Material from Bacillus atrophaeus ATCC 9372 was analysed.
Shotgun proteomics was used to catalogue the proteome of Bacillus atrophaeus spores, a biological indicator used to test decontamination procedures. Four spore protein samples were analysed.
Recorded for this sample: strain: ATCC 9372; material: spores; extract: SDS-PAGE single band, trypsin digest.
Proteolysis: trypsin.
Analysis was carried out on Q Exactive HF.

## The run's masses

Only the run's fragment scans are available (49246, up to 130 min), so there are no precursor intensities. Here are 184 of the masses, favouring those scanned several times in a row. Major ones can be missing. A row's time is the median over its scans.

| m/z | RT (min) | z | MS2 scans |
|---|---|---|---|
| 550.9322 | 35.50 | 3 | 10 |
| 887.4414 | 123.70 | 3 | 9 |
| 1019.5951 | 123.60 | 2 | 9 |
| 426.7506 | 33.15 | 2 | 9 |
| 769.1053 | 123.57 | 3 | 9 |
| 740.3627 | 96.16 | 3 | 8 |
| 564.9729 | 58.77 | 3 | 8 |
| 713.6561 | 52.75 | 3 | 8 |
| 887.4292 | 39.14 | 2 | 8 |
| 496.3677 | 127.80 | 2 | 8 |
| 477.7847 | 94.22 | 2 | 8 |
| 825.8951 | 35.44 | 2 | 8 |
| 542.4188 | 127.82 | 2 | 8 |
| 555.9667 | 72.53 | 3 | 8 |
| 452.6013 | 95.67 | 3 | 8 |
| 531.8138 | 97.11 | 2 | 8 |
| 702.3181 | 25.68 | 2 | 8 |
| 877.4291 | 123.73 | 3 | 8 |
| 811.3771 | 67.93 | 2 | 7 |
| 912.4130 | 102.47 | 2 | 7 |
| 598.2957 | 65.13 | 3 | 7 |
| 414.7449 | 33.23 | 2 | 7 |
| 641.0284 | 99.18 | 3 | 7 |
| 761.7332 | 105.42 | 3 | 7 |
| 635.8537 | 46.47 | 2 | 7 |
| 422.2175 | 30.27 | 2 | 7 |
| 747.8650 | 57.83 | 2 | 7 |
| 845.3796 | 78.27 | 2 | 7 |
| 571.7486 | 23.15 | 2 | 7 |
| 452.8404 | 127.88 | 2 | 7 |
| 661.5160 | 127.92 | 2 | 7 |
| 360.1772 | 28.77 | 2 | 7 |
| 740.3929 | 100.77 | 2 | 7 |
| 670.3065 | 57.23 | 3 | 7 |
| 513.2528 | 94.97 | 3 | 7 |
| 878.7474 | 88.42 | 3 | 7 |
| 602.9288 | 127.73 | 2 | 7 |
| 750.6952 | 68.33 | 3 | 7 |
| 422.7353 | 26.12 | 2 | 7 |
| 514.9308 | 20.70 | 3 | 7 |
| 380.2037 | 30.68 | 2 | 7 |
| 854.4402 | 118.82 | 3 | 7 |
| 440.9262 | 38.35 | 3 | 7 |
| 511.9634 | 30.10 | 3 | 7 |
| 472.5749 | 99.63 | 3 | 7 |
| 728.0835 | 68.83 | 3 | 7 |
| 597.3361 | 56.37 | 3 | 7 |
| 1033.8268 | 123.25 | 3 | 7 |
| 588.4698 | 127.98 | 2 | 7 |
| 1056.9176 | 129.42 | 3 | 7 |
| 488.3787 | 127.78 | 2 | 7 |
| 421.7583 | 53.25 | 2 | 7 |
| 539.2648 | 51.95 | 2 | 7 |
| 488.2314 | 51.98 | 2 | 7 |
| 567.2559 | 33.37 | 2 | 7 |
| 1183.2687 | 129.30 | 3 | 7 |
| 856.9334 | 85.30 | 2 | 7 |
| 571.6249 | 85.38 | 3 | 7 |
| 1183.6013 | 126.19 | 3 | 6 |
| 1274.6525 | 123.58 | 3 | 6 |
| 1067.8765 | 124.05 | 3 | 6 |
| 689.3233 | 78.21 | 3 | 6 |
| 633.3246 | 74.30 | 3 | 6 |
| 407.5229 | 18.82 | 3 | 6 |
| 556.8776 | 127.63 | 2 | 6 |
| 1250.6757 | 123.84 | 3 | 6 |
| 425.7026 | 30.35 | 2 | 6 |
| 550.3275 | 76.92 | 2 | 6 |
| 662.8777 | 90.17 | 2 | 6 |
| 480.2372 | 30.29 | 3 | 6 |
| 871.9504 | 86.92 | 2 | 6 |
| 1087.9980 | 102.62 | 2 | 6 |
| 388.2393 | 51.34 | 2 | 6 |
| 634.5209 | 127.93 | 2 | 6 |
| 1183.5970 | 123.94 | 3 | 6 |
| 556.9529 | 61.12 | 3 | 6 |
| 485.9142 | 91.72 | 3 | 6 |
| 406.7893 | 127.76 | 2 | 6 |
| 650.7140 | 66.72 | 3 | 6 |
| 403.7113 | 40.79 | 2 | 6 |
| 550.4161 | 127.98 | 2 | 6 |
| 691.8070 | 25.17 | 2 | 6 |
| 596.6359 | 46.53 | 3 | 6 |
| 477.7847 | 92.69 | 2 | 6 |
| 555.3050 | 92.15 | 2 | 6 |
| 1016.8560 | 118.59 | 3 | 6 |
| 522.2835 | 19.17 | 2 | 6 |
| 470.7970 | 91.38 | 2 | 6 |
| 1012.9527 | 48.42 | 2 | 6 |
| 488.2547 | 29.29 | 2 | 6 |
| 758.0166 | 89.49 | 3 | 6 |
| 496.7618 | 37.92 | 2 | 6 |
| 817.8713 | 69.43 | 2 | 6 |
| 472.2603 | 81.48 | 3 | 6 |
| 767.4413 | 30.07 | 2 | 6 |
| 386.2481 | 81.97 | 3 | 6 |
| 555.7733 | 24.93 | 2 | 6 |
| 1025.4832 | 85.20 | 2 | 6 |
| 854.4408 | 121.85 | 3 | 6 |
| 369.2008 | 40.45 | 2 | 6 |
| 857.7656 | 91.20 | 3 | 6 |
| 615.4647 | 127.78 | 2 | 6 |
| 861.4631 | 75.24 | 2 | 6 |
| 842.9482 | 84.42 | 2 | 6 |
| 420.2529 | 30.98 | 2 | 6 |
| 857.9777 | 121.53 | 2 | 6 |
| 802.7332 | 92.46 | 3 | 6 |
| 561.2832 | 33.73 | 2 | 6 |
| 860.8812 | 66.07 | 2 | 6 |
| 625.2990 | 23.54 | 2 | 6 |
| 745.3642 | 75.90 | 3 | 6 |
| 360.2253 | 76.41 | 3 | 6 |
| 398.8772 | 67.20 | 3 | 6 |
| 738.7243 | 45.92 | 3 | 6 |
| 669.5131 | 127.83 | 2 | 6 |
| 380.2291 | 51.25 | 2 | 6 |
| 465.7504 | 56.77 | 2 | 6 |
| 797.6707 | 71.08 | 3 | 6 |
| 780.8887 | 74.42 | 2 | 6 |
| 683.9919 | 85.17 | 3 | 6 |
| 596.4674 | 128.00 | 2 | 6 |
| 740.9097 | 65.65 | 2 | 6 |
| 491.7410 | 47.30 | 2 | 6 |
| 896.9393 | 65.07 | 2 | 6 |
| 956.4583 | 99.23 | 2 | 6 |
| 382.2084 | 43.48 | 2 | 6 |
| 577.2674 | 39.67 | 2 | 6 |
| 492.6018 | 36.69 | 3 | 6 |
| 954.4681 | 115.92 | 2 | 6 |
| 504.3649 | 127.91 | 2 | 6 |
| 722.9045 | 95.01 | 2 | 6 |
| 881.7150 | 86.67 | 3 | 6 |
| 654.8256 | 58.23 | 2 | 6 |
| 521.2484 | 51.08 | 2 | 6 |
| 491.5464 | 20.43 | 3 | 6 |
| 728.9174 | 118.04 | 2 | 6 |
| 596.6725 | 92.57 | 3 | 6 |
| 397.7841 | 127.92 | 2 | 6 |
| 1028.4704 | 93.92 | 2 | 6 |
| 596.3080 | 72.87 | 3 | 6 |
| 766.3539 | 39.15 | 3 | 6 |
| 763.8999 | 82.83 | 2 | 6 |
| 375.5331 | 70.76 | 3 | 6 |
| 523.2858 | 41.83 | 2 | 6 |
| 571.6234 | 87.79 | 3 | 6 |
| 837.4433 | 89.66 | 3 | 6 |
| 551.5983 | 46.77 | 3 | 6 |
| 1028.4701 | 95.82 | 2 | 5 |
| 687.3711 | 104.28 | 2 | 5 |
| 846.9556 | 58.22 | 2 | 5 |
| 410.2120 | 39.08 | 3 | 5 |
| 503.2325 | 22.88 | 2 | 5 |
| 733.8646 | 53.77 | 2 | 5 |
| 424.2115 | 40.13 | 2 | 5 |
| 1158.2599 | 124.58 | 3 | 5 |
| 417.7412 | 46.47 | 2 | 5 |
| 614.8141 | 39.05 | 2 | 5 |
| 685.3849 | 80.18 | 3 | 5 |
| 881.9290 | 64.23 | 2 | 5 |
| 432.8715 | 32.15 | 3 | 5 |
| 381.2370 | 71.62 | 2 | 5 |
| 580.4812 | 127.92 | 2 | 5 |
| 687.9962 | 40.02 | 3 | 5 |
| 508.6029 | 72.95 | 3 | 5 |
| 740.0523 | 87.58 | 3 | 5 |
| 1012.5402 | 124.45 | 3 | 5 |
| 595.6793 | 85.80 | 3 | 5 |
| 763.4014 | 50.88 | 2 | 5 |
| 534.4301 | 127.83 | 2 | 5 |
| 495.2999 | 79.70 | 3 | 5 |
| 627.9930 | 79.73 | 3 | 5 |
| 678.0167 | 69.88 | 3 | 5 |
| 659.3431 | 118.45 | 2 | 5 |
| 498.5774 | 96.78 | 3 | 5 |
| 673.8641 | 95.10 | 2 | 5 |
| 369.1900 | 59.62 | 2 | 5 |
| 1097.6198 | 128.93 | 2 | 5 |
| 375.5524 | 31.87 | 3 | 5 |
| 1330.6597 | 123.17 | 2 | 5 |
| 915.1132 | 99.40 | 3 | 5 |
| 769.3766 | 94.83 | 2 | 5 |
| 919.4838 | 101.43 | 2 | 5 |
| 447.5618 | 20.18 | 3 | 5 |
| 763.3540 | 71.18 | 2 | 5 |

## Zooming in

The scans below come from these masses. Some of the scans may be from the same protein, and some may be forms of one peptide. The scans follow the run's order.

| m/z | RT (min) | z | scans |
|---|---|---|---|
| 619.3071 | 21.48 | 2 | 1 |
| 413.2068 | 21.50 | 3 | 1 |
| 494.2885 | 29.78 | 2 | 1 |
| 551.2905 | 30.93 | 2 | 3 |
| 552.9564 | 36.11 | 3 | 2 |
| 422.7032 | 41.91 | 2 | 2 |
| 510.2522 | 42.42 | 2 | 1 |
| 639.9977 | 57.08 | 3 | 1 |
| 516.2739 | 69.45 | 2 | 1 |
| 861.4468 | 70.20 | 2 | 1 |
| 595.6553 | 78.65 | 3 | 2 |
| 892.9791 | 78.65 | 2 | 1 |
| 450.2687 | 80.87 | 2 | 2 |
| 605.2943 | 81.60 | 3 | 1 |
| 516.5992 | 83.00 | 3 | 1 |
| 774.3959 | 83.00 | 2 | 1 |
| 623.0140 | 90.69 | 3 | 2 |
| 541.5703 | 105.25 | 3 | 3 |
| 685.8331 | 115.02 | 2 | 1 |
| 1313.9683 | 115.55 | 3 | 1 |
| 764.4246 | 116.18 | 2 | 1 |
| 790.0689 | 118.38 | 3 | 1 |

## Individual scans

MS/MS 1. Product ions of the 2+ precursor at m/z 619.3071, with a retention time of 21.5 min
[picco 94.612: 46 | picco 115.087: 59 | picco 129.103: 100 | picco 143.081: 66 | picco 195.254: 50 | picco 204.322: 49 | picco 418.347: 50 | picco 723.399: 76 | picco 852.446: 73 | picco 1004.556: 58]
Fragment ions: 723.40 y6, 852.45 y7, 143.08 b2, 129.10 y1-H2O, 115.09 a2
Possible sequences: {"AANEEATFEKK": "90%"}
Protein: GTP pyrophosphokinase (BATR1942_11530, A0ABM5LZJ3)

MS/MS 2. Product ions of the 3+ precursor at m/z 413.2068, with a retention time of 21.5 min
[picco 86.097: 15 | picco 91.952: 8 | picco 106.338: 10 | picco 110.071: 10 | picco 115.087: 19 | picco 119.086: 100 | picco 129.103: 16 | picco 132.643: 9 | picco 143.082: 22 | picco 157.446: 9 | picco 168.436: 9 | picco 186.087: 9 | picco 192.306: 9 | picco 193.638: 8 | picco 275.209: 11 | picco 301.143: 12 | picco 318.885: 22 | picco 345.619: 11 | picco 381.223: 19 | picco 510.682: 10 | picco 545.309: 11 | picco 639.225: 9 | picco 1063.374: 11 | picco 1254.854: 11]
Fragment ions: 275.21 y2, 143.08 b2, 129.10 y1-H2O, 115.09 a2
Possible sequences: {"AANEEATFEKK": "60%", "other": "40%"}
Protein: GTP pyrophosphokinase (BATR1942_11530, A0ABM5LZJ3), if the peptide is right

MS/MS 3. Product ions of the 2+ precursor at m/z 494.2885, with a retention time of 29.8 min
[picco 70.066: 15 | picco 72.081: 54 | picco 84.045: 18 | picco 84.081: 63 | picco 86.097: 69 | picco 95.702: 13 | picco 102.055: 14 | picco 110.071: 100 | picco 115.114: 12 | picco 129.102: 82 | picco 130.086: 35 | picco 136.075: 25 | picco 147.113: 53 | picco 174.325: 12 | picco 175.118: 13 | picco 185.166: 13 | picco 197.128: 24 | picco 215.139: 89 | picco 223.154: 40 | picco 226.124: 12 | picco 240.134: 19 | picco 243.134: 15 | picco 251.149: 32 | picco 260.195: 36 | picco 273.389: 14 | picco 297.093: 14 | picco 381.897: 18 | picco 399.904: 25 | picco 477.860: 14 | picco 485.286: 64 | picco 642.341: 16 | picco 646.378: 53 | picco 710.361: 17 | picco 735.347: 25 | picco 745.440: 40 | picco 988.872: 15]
Fragment ions: 147.11 y1, 260.20 y2, 646.38 y5, 745.44 y6, 243.13 b2, 129.10 y1-H2O, 130.09 y1-NH3, 710.36 b6-H2O, 102.06 a1, 215.14 a2, 485.29 prec-H2O(2+), 72.08 imm(V), 84.05 imm(E-H2O), 84.08 imm(K-NH3), 86.10 imm(L/I)
Possible sequences: {"ELVEKEIK": "95%"}
Protein: GTP pyrophosphokinase (BATR1942_11530, A0ABM5LZJ3)

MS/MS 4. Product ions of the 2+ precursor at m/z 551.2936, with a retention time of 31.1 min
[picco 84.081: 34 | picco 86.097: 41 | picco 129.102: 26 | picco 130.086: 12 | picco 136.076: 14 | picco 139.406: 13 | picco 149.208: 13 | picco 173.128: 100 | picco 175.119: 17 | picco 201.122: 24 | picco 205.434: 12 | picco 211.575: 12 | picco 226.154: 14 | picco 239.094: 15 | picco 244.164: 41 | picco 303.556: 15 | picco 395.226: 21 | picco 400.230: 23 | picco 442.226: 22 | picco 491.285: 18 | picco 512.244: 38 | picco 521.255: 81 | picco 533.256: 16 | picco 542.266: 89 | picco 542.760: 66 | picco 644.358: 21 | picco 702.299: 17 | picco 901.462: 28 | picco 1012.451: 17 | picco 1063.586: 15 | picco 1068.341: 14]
Fragment ions: 244.16 y2, 644.36 y6, 901.46 y8, 201.12 b2, 129.10 y1-H2O, 130.09 y1-NH3, 226.15 y2-H2O, 442.23 y8-H2O(2+), 173.13 a2, 84.08 imm(K-NH3)
Possible sequences: {"TVQEVTAEPK": "90%"}
Protein: GTP pyrophosphokinase (BATR1942_11530, A0ABM5LZJ3)

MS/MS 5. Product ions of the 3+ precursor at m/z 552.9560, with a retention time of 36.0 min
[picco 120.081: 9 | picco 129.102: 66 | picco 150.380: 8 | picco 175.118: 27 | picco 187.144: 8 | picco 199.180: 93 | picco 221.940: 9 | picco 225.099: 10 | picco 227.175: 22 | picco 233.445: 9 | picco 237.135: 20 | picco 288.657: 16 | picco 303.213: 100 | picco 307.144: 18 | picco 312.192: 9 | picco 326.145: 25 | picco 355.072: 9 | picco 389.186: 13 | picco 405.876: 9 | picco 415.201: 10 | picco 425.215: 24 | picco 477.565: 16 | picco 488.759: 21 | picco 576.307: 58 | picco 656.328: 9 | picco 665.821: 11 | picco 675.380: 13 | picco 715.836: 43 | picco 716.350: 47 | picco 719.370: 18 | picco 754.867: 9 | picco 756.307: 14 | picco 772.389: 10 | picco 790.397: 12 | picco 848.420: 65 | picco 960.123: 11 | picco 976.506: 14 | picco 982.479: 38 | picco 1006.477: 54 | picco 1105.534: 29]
Fragment ions: 175.12 y1, 303.21 y2, 576.31 y5, 288.66 y5(2+), 675.38 y6, 790.40 y7, 1006.48 y9, 1105.53 y10, 715.84 y13(2+), 477.57 y13(3+), 772.39 y14(2+), 227.18 b2, 982.48 b9, 199.18 a2, 225.10 int SH, 237.14 int HV, 326.15 int TSH, 425.22 int TSHV
Possible sequences: {"LITSHVSEDVSADKR": "99%"}
Protein: Geranyltranstransferase (BATR1942_10450, A0ABN3ZFK4)

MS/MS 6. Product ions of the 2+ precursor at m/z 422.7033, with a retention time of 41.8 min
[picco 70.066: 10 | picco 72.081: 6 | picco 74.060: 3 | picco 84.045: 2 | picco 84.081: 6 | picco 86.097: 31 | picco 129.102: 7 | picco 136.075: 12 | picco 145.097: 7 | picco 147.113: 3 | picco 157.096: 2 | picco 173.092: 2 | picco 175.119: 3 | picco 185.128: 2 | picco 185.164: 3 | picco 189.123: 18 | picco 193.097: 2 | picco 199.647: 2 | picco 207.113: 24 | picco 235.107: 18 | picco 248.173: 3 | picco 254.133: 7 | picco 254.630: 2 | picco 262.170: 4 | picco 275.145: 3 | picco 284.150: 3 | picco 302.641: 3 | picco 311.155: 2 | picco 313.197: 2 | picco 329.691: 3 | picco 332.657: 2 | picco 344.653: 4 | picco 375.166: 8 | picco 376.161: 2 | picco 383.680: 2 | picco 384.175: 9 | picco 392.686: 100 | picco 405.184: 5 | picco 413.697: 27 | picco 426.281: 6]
Fragment ions: nothing assigned
Possible sequences: no peptide assigned

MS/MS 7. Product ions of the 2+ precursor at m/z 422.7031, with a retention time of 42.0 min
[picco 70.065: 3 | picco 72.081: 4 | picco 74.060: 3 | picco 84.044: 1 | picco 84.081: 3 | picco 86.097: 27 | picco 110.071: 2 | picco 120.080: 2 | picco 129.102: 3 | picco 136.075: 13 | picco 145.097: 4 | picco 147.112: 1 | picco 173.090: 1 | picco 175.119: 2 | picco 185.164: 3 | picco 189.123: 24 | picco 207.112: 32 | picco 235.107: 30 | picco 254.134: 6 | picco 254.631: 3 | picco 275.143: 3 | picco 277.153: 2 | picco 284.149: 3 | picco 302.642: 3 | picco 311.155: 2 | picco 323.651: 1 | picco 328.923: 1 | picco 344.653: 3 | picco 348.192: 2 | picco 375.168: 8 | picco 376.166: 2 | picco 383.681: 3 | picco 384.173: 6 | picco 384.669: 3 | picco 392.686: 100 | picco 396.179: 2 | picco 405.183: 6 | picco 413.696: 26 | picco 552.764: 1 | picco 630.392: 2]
Fragment ions: 147.11 y1, 344.65 y6(2+), 375.17 b4, 129.10 a2, 413.70 prec-H2O(2+), 72.08 imm(V), 84.08 imm(K-NH3), 110.07 imm(H)
Possible sequences: {"VGSMDAHK": "35%", "other": "65%"}
Protein: Hut operon positive regulatory protein (hutP, A0ABM5M2Q0), if the peptide is right

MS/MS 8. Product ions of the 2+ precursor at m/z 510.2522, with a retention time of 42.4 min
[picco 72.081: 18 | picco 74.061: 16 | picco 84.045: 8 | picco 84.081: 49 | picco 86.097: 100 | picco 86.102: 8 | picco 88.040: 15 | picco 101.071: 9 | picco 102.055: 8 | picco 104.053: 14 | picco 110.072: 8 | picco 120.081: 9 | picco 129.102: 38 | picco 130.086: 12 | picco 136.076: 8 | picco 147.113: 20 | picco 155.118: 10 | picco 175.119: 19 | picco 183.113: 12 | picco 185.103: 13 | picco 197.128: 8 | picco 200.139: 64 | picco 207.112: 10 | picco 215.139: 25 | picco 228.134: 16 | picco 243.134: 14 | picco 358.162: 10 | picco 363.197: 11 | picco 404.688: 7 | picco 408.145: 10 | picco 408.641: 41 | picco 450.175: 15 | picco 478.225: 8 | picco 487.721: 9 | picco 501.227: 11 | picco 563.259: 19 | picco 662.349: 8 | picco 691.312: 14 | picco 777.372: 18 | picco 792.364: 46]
Fragment ions: 175.12 y1, 450.18 y3, 563.26 y4, 691.31 y5, 792.36 y6, 228.13 b2, 200.14 a2, 74.06 imm(T), 84.05 imm(Q-NH3), 86.10 imm(L/I), 88.04 imm(D), 101.07 imm(Q)
Possible sequences: {"NLTQIC(+57.02)DR": "99%"}
Protein: CsbB (BATR1942_01865, A0ABN3Z5Z7)

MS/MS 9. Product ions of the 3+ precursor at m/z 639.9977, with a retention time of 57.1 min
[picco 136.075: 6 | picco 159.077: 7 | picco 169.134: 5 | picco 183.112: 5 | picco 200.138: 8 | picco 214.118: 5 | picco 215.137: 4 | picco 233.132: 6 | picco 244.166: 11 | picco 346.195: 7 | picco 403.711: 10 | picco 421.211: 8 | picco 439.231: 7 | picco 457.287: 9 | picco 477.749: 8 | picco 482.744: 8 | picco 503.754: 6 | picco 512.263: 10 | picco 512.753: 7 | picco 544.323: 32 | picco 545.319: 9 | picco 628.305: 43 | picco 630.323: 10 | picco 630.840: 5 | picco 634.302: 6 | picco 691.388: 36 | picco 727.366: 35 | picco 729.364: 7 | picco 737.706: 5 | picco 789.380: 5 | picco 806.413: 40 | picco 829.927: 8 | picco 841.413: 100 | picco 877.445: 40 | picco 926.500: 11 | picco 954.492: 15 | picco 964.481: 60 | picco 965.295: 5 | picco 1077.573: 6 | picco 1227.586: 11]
Fragment ions: 244.17 y2, 457.29 y4, 544.32 y5, 691.39 y6, 346.20 y6(2+), 806.41 y7, 403.71 y7(2+), 877.45 y8, 439.23 y8(2+), 964.48 y9, 482.74 y9(2+), 1077.57 y10, 628.31 b5, 727.37 b6, 841.41 b7, 421.21 b7(2+), 954.49 b8, 477.75 b8(2+), 1227.59 b11, 789.38 y7-NH3, 512.26 b9-H2O(2+), 512.75 b9-NH3(2+), 926.50 a8, 159.08 int SA, 214.12 int VN
Possible sequences: {"NRVEEVNISADFSGRPK": "99%"}
Protein: GTP pyrophosphokinase (BATR1942_11530, A0ABM5LZJ3)

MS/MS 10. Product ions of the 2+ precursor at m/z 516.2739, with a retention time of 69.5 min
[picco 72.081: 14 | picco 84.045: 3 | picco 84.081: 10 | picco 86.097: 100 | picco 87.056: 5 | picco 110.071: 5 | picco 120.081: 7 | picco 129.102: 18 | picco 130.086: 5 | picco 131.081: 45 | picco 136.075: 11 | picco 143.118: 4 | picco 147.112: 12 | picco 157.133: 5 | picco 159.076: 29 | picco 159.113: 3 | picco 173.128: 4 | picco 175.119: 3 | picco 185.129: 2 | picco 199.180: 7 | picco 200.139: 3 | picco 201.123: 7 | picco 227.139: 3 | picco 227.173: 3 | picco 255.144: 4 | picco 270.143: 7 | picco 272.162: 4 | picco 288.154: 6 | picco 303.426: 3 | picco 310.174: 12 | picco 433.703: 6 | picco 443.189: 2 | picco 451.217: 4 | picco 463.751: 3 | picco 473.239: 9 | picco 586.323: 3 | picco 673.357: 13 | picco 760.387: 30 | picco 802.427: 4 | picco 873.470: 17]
Fragment ions: 147.11 y1, 310.17 y2, 473.24 y3, 586.32 y4, 673.36 y5, 760.39 y6, 873.47 y7, 159.08 b2, 272.16 b3, 129.10 y1-H2O, 130.09 y1-NH3, 463.75 y8-H2O(2+), 131.08 a2, 157.13 int AL-CO, 173.13 int LS-CO, 185.13 int AL, 201.12 int LS, 270.14 int LSS-H2O, 288.15 int LSS, 451.22 int SSLY, 84.08 imm(K-NH3), 86.10 imm(L/I), 136.08 imm(Y)
Possible sequences: {"SALSSLYYK": "99%"}
Protein: CsbB (BATR1942_01865, A0ABN3Z5Z7)

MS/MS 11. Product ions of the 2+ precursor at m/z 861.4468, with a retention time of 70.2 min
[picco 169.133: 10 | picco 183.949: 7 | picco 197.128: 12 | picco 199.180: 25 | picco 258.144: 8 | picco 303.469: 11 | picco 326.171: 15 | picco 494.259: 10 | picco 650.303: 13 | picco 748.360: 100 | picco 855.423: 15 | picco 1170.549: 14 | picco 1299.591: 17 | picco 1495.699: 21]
Fragment ions: 855.42 y7, 1170.55 y9, 1299.59 y10, 650.30 y10(2+), 1495.70 y12, 748.36 y12(2+), 258.14 y2-NH3, 199.18 a2, 169.13 int PV-CO, 197.13 int PV, 326.17 int PVE
Possible sequences: {"LIPVEWEHESQVQK": "90%"}
Protein: GTP pyrophosphokinase (BATR1942_11530, A0ABM5LZJ3)

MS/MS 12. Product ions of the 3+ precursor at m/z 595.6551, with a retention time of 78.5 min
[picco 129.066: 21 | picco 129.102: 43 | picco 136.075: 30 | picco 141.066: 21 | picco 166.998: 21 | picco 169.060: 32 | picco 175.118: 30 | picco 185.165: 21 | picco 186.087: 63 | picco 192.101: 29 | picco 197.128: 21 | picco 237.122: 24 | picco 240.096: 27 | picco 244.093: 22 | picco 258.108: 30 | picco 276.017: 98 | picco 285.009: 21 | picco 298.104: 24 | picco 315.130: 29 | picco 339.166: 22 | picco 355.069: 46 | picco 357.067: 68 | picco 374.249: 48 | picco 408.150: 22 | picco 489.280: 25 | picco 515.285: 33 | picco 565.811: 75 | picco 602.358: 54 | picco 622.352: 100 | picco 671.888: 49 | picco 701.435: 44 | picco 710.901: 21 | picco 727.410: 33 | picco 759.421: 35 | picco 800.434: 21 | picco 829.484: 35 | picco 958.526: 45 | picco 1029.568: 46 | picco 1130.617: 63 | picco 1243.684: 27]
Fragment ions: 175.12 y1, 374.25 y3, 489.28 y4, 602.36 y5, 701.44 y6, 829.48 y7, 958.53 y8, 1029.57 y9, 515.29 y9(2+), 1130.62 y10, 565.81 y10(2+), 1243.68 y11, 622.35 y11(2+), 671.89 y12(2+), 800.43 y14(2+), 186.09 b2, 315.13 b3, 727.41 y13-NH3(2+), 169.06 b2-NH3, 298.10 b3-NH3, 240.10 int EQ-H2O, 244.09 int NE, 258.11 int EQ
Possible sequences: {"ANEQVLTAEQVIDKAR": "99%"}
Protein: GTP pyrophosphokinase (BATR1942_11530, A0ABM5LZJ3)

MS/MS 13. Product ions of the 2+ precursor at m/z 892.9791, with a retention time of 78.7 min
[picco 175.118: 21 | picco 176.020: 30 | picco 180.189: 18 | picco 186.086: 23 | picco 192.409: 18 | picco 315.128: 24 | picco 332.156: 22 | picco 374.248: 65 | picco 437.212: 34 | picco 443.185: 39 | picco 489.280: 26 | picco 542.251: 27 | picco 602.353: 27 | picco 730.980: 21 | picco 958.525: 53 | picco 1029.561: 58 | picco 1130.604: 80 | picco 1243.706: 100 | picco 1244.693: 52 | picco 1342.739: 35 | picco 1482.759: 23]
Same neutral mass as scan 12, at another charge and at about the same time. The peaks in common include that scan's y1, y3, y4, y5, y8, y9, y10 and y11.
Fragment ions: 175.12 y1, 374.25 y3, 489.28 y4, 602.35 y5, 958.53 y8, 1029.56 y9, 1130.60 y10, 1243.71 y11, 186.09 b2, 315.13 b3, 443.19 b4, 542.25 b5
Possible sequences: {"ANEQVLTAEQVIDKAR": "99%"}
Protein: GTP pyrophosphokinase (BATR1942_11530, A0ABM5LZJ3)

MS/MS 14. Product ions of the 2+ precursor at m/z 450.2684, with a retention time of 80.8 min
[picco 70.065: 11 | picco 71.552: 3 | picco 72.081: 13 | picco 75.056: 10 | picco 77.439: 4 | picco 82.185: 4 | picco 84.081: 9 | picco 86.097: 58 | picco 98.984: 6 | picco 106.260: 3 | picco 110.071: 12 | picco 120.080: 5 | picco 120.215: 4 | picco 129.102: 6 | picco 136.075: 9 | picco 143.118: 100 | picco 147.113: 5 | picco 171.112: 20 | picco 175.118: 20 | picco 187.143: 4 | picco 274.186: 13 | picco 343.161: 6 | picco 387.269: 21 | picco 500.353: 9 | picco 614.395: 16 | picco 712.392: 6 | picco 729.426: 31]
Fragment ions: 175.12 y1, 274.19 y2, 387.27 y3, 500.35 y4, 614.40 y5, 729.43 y6, 171.11 b2, 712.39 y6-NH3, 143.12 a2, 343.16 int IDN, 72.08 imm(V), 86.10 imm(L/I)
Possible sequences: {"GIDNLLVR": "99%"}
Protein: GTP pyrophosphokinase (BATR1942_11530, A0ABM5LZJ3)

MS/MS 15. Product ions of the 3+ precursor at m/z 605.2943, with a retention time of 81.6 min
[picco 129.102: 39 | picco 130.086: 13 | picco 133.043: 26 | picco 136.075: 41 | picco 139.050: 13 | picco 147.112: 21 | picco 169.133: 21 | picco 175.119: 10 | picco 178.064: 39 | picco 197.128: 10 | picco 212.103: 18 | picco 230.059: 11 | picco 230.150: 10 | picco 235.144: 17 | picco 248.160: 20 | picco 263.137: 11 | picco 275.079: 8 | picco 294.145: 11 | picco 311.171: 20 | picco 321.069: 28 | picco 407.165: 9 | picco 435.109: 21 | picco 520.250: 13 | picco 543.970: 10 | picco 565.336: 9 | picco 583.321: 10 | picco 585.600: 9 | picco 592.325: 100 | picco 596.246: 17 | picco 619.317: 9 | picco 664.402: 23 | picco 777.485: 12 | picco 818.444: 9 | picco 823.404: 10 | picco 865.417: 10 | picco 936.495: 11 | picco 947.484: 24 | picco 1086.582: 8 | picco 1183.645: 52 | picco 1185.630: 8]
Fragment ions: 147.11 y1, 248.16 y2, 565.34 y5, 664.40 y6, 777.49 y7, 1086.58 y10, 1183.65 y11, 592.33 y11(2+), 321.07 b2, 435.11 b3, 129.10 y1-H2O, 130.09 y1-NH3, 230.15 y2-H2O, 583.32 y11-H2O(2+), 133.04 a1, 169.13 int PV-CO, 197.13 int PV, 212.10 int NP, 275.08 int C(+57.02)N, 311.17 int NPV, 407.17 int PGDH, 520.25 int PGDHI, 619.32 int PGDHIV
Possible sequences: {"C(+57.02)C(+57.02)NPVPGDHIVGFITK": "99%"}
Protein: GTP pyrophosphokinase (BATR1942_11530, A0ABM5LZJ3)

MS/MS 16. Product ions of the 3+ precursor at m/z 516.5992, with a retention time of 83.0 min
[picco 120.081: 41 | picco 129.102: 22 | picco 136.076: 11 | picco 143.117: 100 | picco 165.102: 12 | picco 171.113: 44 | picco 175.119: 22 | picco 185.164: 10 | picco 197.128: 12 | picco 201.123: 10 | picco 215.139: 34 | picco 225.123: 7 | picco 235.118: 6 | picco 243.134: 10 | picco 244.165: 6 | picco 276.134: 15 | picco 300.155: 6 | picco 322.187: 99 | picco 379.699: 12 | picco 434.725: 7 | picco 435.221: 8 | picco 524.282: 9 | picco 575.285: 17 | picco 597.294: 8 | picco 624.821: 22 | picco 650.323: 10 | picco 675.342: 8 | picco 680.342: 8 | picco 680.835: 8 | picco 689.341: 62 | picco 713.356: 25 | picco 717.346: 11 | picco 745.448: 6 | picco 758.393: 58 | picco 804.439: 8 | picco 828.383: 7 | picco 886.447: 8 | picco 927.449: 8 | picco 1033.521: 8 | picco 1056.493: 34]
Fragment ions: 175.12 y1, 322.19 y2, 650.32 y6, 575.29 y10(2+), 624.82 y11(2+), 689.34 y12(2+), 171.11 b2, 300.16 b3, 680.34 y12-H2O(2+), 143.12 a2, 120.08 imm(F)
Possible sequences: {"AVEVDLRDGVGDFR": "90%"}
Protein: CsbB (BATR1942_01865, A0ABN3Z5Z7)
Likely co-fragmented peptide: EIVAVFQPHTFTR [z=3] - 243.13 b2, 524.28 y4, 758.39 y6, 886.45 y7, 1033.52 y8

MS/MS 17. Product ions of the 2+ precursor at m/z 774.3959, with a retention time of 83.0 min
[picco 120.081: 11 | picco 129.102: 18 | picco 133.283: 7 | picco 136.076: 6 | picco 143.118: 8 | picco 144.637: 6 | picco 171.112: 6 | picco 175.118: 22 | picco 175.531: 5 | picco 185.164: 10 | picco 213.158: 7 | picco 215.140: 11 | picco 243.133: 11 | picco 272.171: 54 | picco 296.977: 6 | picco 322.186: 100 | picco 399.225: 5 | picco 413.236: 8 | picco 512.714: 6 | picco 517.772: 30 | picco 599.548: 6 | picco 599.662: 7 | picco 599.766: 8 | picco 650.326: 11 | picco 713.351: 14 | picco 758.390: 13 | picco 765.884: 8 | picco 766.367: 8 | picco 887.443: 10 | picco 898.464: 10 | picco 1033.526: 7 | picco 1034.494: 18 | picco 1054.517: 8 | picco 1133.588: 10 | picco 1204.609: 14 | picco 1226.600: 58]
The same neutral mass as scan 16, at another charge and at about the same time. The peaks in common include that scan's b2, y1, y2 and y6.
Fragment ions: 175.12 y1, 322.19 y2, 650.33 y6, 517.77 y9(2+), 171.11 b2, 399.23 b4, 898.46 b8, 1226.60 b12, 143.12 a2, 765.88 prec-NH3(2+), 120.08 imm(F)
Possible sequences: {"AVEVDLRDGVGDFR": "90%"}
Protein: CsbB (BATR1942_01865, A0ABN3Z5Z7)

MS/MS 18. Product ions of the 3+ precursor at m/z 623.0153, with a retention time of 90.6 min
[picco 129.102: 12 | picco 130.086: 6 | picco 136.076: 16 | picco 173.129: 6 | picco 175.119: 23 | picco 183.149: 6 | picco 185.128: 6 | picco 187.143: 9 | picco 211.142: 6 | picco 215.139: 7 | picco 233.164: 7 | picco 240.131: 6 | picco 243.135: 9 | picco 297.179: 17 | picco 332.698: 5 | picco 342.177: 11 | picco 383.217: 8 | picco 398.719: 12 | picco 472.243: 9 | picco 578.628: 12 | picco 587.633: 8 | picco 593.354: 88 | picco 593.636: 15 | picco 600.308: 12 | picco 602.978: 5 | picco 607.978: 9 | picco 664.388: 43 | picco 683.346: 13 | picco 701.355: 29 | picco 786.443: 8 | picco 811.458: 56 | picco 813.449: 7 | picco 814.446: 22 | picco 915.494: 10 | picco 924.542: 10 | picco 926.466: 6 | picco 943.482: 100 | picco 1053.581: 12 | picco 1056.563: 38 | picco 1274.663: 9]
Fragment ions: 175.12 y1, 383.22 y3, 593.35 y5, 297.18 y5(2+), 664.39 y6, 332.70 y6(2+), 811.46 y7, 924.54 y8, 1053.58 y9, 600.31 b5, 701.36 b6, 814.45 b7, 943.48 b8, 472.24 b8(2+), 1056.56 b9, 1274.66 b11, 683.35 b6-H2O, 342.18 b6-H2O(2+), 398.72 b7-H2O(2+), 926.47 b8-NH3, 786.44 a7, 915.49 a8, 183.15 int PL-CO, 185.13 int LA, 187.14 int TL-CO, 211.14 int PL, 215.14 int TL, 243.14 int LE
Possible sequences: {"RISNETLEIFAPLAHR": "90%"}
Protein: GTP pyrophosphokinase (BATR1942_11530, A0ABM5LZJ3)

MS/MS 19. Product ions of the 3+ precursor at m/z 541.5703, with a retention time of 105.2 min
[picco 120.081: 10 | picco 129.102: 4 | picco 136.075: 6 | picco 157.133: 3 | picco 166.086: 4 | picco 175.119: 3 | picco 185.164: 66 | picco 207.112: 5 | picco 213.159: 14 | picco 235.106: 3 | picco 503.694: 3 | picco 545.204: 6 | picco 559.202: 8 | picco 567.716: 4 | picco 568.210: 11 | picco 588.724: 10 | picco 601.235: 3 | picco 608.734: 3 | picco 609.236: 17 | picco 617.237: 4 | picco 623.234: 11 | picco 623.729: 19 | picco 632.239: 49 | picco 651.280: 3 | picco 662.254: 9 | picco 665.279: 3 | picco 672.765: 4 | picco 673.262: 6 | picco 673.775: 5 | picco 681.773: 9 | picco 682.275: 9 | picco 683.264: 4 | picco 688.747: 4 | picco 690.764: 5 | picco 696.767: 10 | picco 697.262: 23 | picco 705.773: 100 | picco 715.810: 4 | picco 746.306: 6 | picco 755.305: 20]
Fragment ions: nothing assigned
Possible sequences: no reliable match

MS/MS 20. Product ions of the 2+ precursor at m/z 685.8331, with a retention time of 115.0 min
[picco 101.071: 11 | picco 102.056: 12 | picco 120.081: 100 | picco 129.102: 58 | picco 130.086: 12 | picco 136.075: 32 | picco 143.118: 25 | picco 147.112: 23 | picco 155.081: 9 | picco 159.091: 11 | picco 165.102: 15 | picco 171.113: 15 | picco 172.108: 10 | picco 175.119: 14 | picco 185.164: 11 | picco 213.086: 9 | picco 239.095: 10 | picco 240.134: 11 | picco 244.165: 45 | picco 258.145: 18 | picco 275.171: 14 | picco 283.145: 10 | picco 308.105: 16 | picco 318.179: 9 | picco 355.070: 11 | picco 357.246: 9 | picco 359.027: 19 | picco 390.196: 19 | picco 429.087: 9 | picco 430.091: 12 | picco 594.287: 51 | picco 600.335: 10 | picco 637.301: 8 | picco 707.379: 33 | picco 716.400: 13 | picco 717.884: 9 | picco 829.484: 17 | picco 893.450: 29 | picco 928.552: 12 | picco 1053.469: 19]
Fragment ions: 147.11 y1, 275.17 y2, 390.20 y3, 594.29 y5, 707.38 y6, 893.45 y7, 1053.47 y8, 171.11 b2, 318.18 b3, 129.10 y1-H2O, 130.09 y1-NH3, 258.15 y2-NH3, 143.12 a2, 308.11 int FC(+57.02), 101.07 imm(Q), 120.08 imm(F), 159.09 imm(W)
Possible sequences: {"GLFC(+57.02)WIGFDQK": "99%"}
Protein: CsbB (BATR1942_01865, A0ABN3Z5Z7)

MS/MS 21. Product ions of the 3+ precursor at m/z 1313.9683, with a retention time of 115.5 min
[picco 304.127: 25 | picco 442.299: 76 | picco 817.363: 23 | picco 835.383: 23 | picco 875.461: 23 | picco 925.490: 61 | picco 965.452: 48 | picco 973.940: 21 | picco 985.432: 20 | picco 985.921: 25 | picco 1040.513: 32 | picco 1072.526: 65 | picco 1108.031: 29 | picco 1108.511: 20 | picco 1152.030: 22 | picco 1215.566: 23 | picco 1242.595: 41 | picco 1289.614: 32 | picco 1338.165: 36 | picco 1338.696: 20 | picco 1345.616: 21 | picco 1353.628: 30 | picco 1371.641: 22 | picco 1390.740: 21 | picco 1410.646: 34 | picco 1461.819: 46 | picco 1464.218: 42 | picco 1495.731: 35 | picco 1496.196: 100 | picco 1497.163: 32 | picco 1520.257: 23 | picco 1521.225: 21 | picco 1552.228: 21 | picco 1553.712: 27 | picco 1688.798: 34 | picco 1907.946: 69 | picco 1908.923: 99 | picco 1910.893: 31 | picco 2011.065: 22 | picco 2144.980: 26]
Fragment ions: nothing assigned
Possible sequences: no reliable match

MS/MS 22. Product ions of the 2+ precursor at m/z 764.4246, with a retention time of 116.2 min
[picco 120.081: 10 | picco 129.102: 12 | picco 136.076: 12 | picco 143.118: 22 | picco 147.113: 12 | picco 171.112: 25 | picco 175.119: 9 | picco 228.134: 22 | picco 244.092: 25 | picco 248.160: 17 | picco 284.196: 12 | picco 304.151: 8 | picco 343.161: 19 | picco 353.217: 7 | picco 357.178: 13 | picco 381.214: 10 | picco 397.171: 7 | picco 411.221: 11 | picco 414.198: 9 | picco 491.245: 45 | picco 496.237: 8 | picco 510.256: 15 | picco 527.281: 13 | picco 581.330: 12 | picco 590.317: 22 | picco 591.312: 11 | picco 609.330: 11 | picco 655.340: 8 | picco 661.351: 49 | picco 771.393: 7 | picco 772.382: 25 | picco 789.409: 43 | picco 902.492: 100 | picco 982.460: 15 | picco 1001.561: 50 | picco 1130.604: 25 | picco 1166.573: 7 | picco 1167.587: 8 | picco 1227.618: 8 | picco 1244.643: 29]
Fragment ions: 147.11 y1, 248.16 y2, 491.25 y4, 590.32 y5, 661.35 y6, 789.41 y7, 902.49 y8, 1001.56 y9, 1130.60 y10, 1244.64 y11, 171.11 b2, 284.20 b3, 527.28 b5, 129.10 y1-H2O, 771.39 y7-H2O, 772.38 y7-NH3, 1227.62 y11-NH3, 381.21 b4-NH3, 510.26 b5-NH3, 143.12 a2, 228.13 int LN, 244.09 int NE, 343.16 int NEV, 357.18 int LNE, 414.20 int AVNE
Possible sequences: {"GLLNEVLQAVNETK": "99%"}
Protein: GTP pyrophosphokinase (BATR1942_11530, A0ABM5LZJ3)

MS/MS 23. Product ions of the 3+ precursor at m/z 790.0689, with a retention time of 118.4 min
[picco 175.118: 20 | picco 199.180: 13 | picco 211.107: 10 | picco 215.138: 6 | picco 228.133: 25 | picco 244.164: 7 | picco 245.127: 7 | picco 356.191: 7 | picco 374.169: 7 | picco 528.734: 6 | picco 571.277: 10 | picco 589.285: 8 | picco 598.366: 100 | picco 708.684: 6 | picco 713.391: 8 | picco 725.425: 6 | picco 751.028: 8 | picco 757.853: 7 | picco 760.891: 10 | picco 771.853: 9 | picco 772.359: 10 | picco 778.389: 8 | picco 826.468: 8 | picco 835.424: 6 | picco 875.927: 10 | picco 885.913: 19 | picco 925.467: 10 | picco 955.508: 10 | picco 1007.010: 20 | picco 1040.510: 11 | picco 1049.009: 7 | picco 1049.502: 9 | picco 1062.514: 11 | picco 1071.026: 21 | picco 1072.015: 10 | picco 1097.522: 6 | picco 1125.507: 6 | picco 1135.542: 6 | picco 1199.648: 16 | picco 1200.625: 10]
Fragment ions: nothing assigned
Possible sequences: unknown

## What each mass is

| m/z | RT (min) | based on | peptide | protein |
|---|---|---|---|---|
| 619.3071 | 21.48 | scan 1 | AANEEATFEKK | GTP pyrophosphokinase (A0ABM5LZJ3) |
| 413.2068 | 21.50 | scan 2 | AANEEATFEKK (uncertain) | GTP pyrophosphokinase (A0ABM5LZJ3), if the peptide is right |
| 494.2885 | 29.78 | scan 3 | ELVEKEIK | GTP pyrophosphokinase (A0ABM5LZJ3) |
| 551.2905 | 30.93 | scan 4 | TVQEVTAEPK | GTP pyrophosphokinase (A0ABM5LZJ3) |
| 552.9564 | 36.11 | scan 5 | LITSHVSEDVSADKR | Geranyltranstransferase (A0ABN3ZFK4) |
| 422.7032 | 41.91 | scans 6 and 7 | VGSMDAHK (only a guess) | hutP, if the peptide is right |
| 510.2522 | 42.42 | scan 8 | NLTQIC(+57.02)DR | CsbB (A0ABN3Z5Z7) |
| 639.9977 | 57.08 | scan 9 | NRVEEVNISADFSGRPK | GTP pyrophosphokinase (A0ABM5LZJ3) |
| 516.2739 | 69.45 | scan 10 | SALSSLYYK | CsbB (A0ABN3Z5Z7) |
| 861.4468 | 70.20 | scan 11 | LIPVEWEHESQVQK | GTP pyrophosphokinase (A0ABM5LZJ3) |
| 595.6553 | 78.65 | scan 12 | ANEQVLTAEQVIDKAR | GTP pyrophosphokinase (A0ABM5LZJ3) |
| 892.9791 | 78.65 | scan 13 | ANEQVLTAEQVIDKAR | GTP pyrophosphokinase (A0ABM5LZJ3) |
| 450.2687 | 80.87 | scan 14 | GIDNLLVR | GTP pyrophosphokinase (A0ABM5LZJ3) |
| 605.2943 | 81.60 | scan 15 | C(+57.02)C(+57.02)NPVPGDHIVGFITK | GTP pyrophosphokinase (A0ABM5LZJ3) |
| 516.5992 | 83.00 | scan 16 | AVEVDLRDGVGDFR | CsbB (A0ABN3Z5Z7) |
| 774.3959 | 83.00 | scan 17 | AVEVDLRDGVGDFR | CsbB (A0ABN3Z5Z7) |
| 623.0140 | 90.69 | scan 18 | RISNETLEIFAPLAHR | GTP pyrophosphokinase (A0ABM5LZJ3) |
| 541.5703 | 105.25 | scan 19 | not assigned | - |
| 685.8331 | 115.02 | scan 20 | GLFC(+57.02)WIGFDQK | CsbB (A0ABN3Z5Z7) |
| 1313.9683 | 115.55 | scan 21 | not assigned | - |
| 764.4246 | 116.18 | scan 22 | GLLNEVLQAVNETK | GTP pyrophosphokinase (A0ABM5LZJ3) |
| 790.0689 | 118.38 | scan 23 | not assigned | - |

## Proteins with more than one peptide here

- Scans 1, 3, 4, 9, 11, 12, 13, 14, 15, 18 and 22: 10 peptides of GTP pyrophosphokinase (BATR1942_11530, A0ABM5LZJ3). These scans cover residues 2-17, 162-177, 227-243, 351-361, 495-502, 566-575, 591-598, 602-617, 640-653 and 670-683 of its 734 residues. Scan 2 may belong here too.
- Scans 8, 10, 16, 17 and 20: 4 peptides of CsbB (BATR1942_01865, A0ABN3Z5Z7). These scans cover residues 56-63, 133-141, 146-159 and 181-191 of its 317 residues.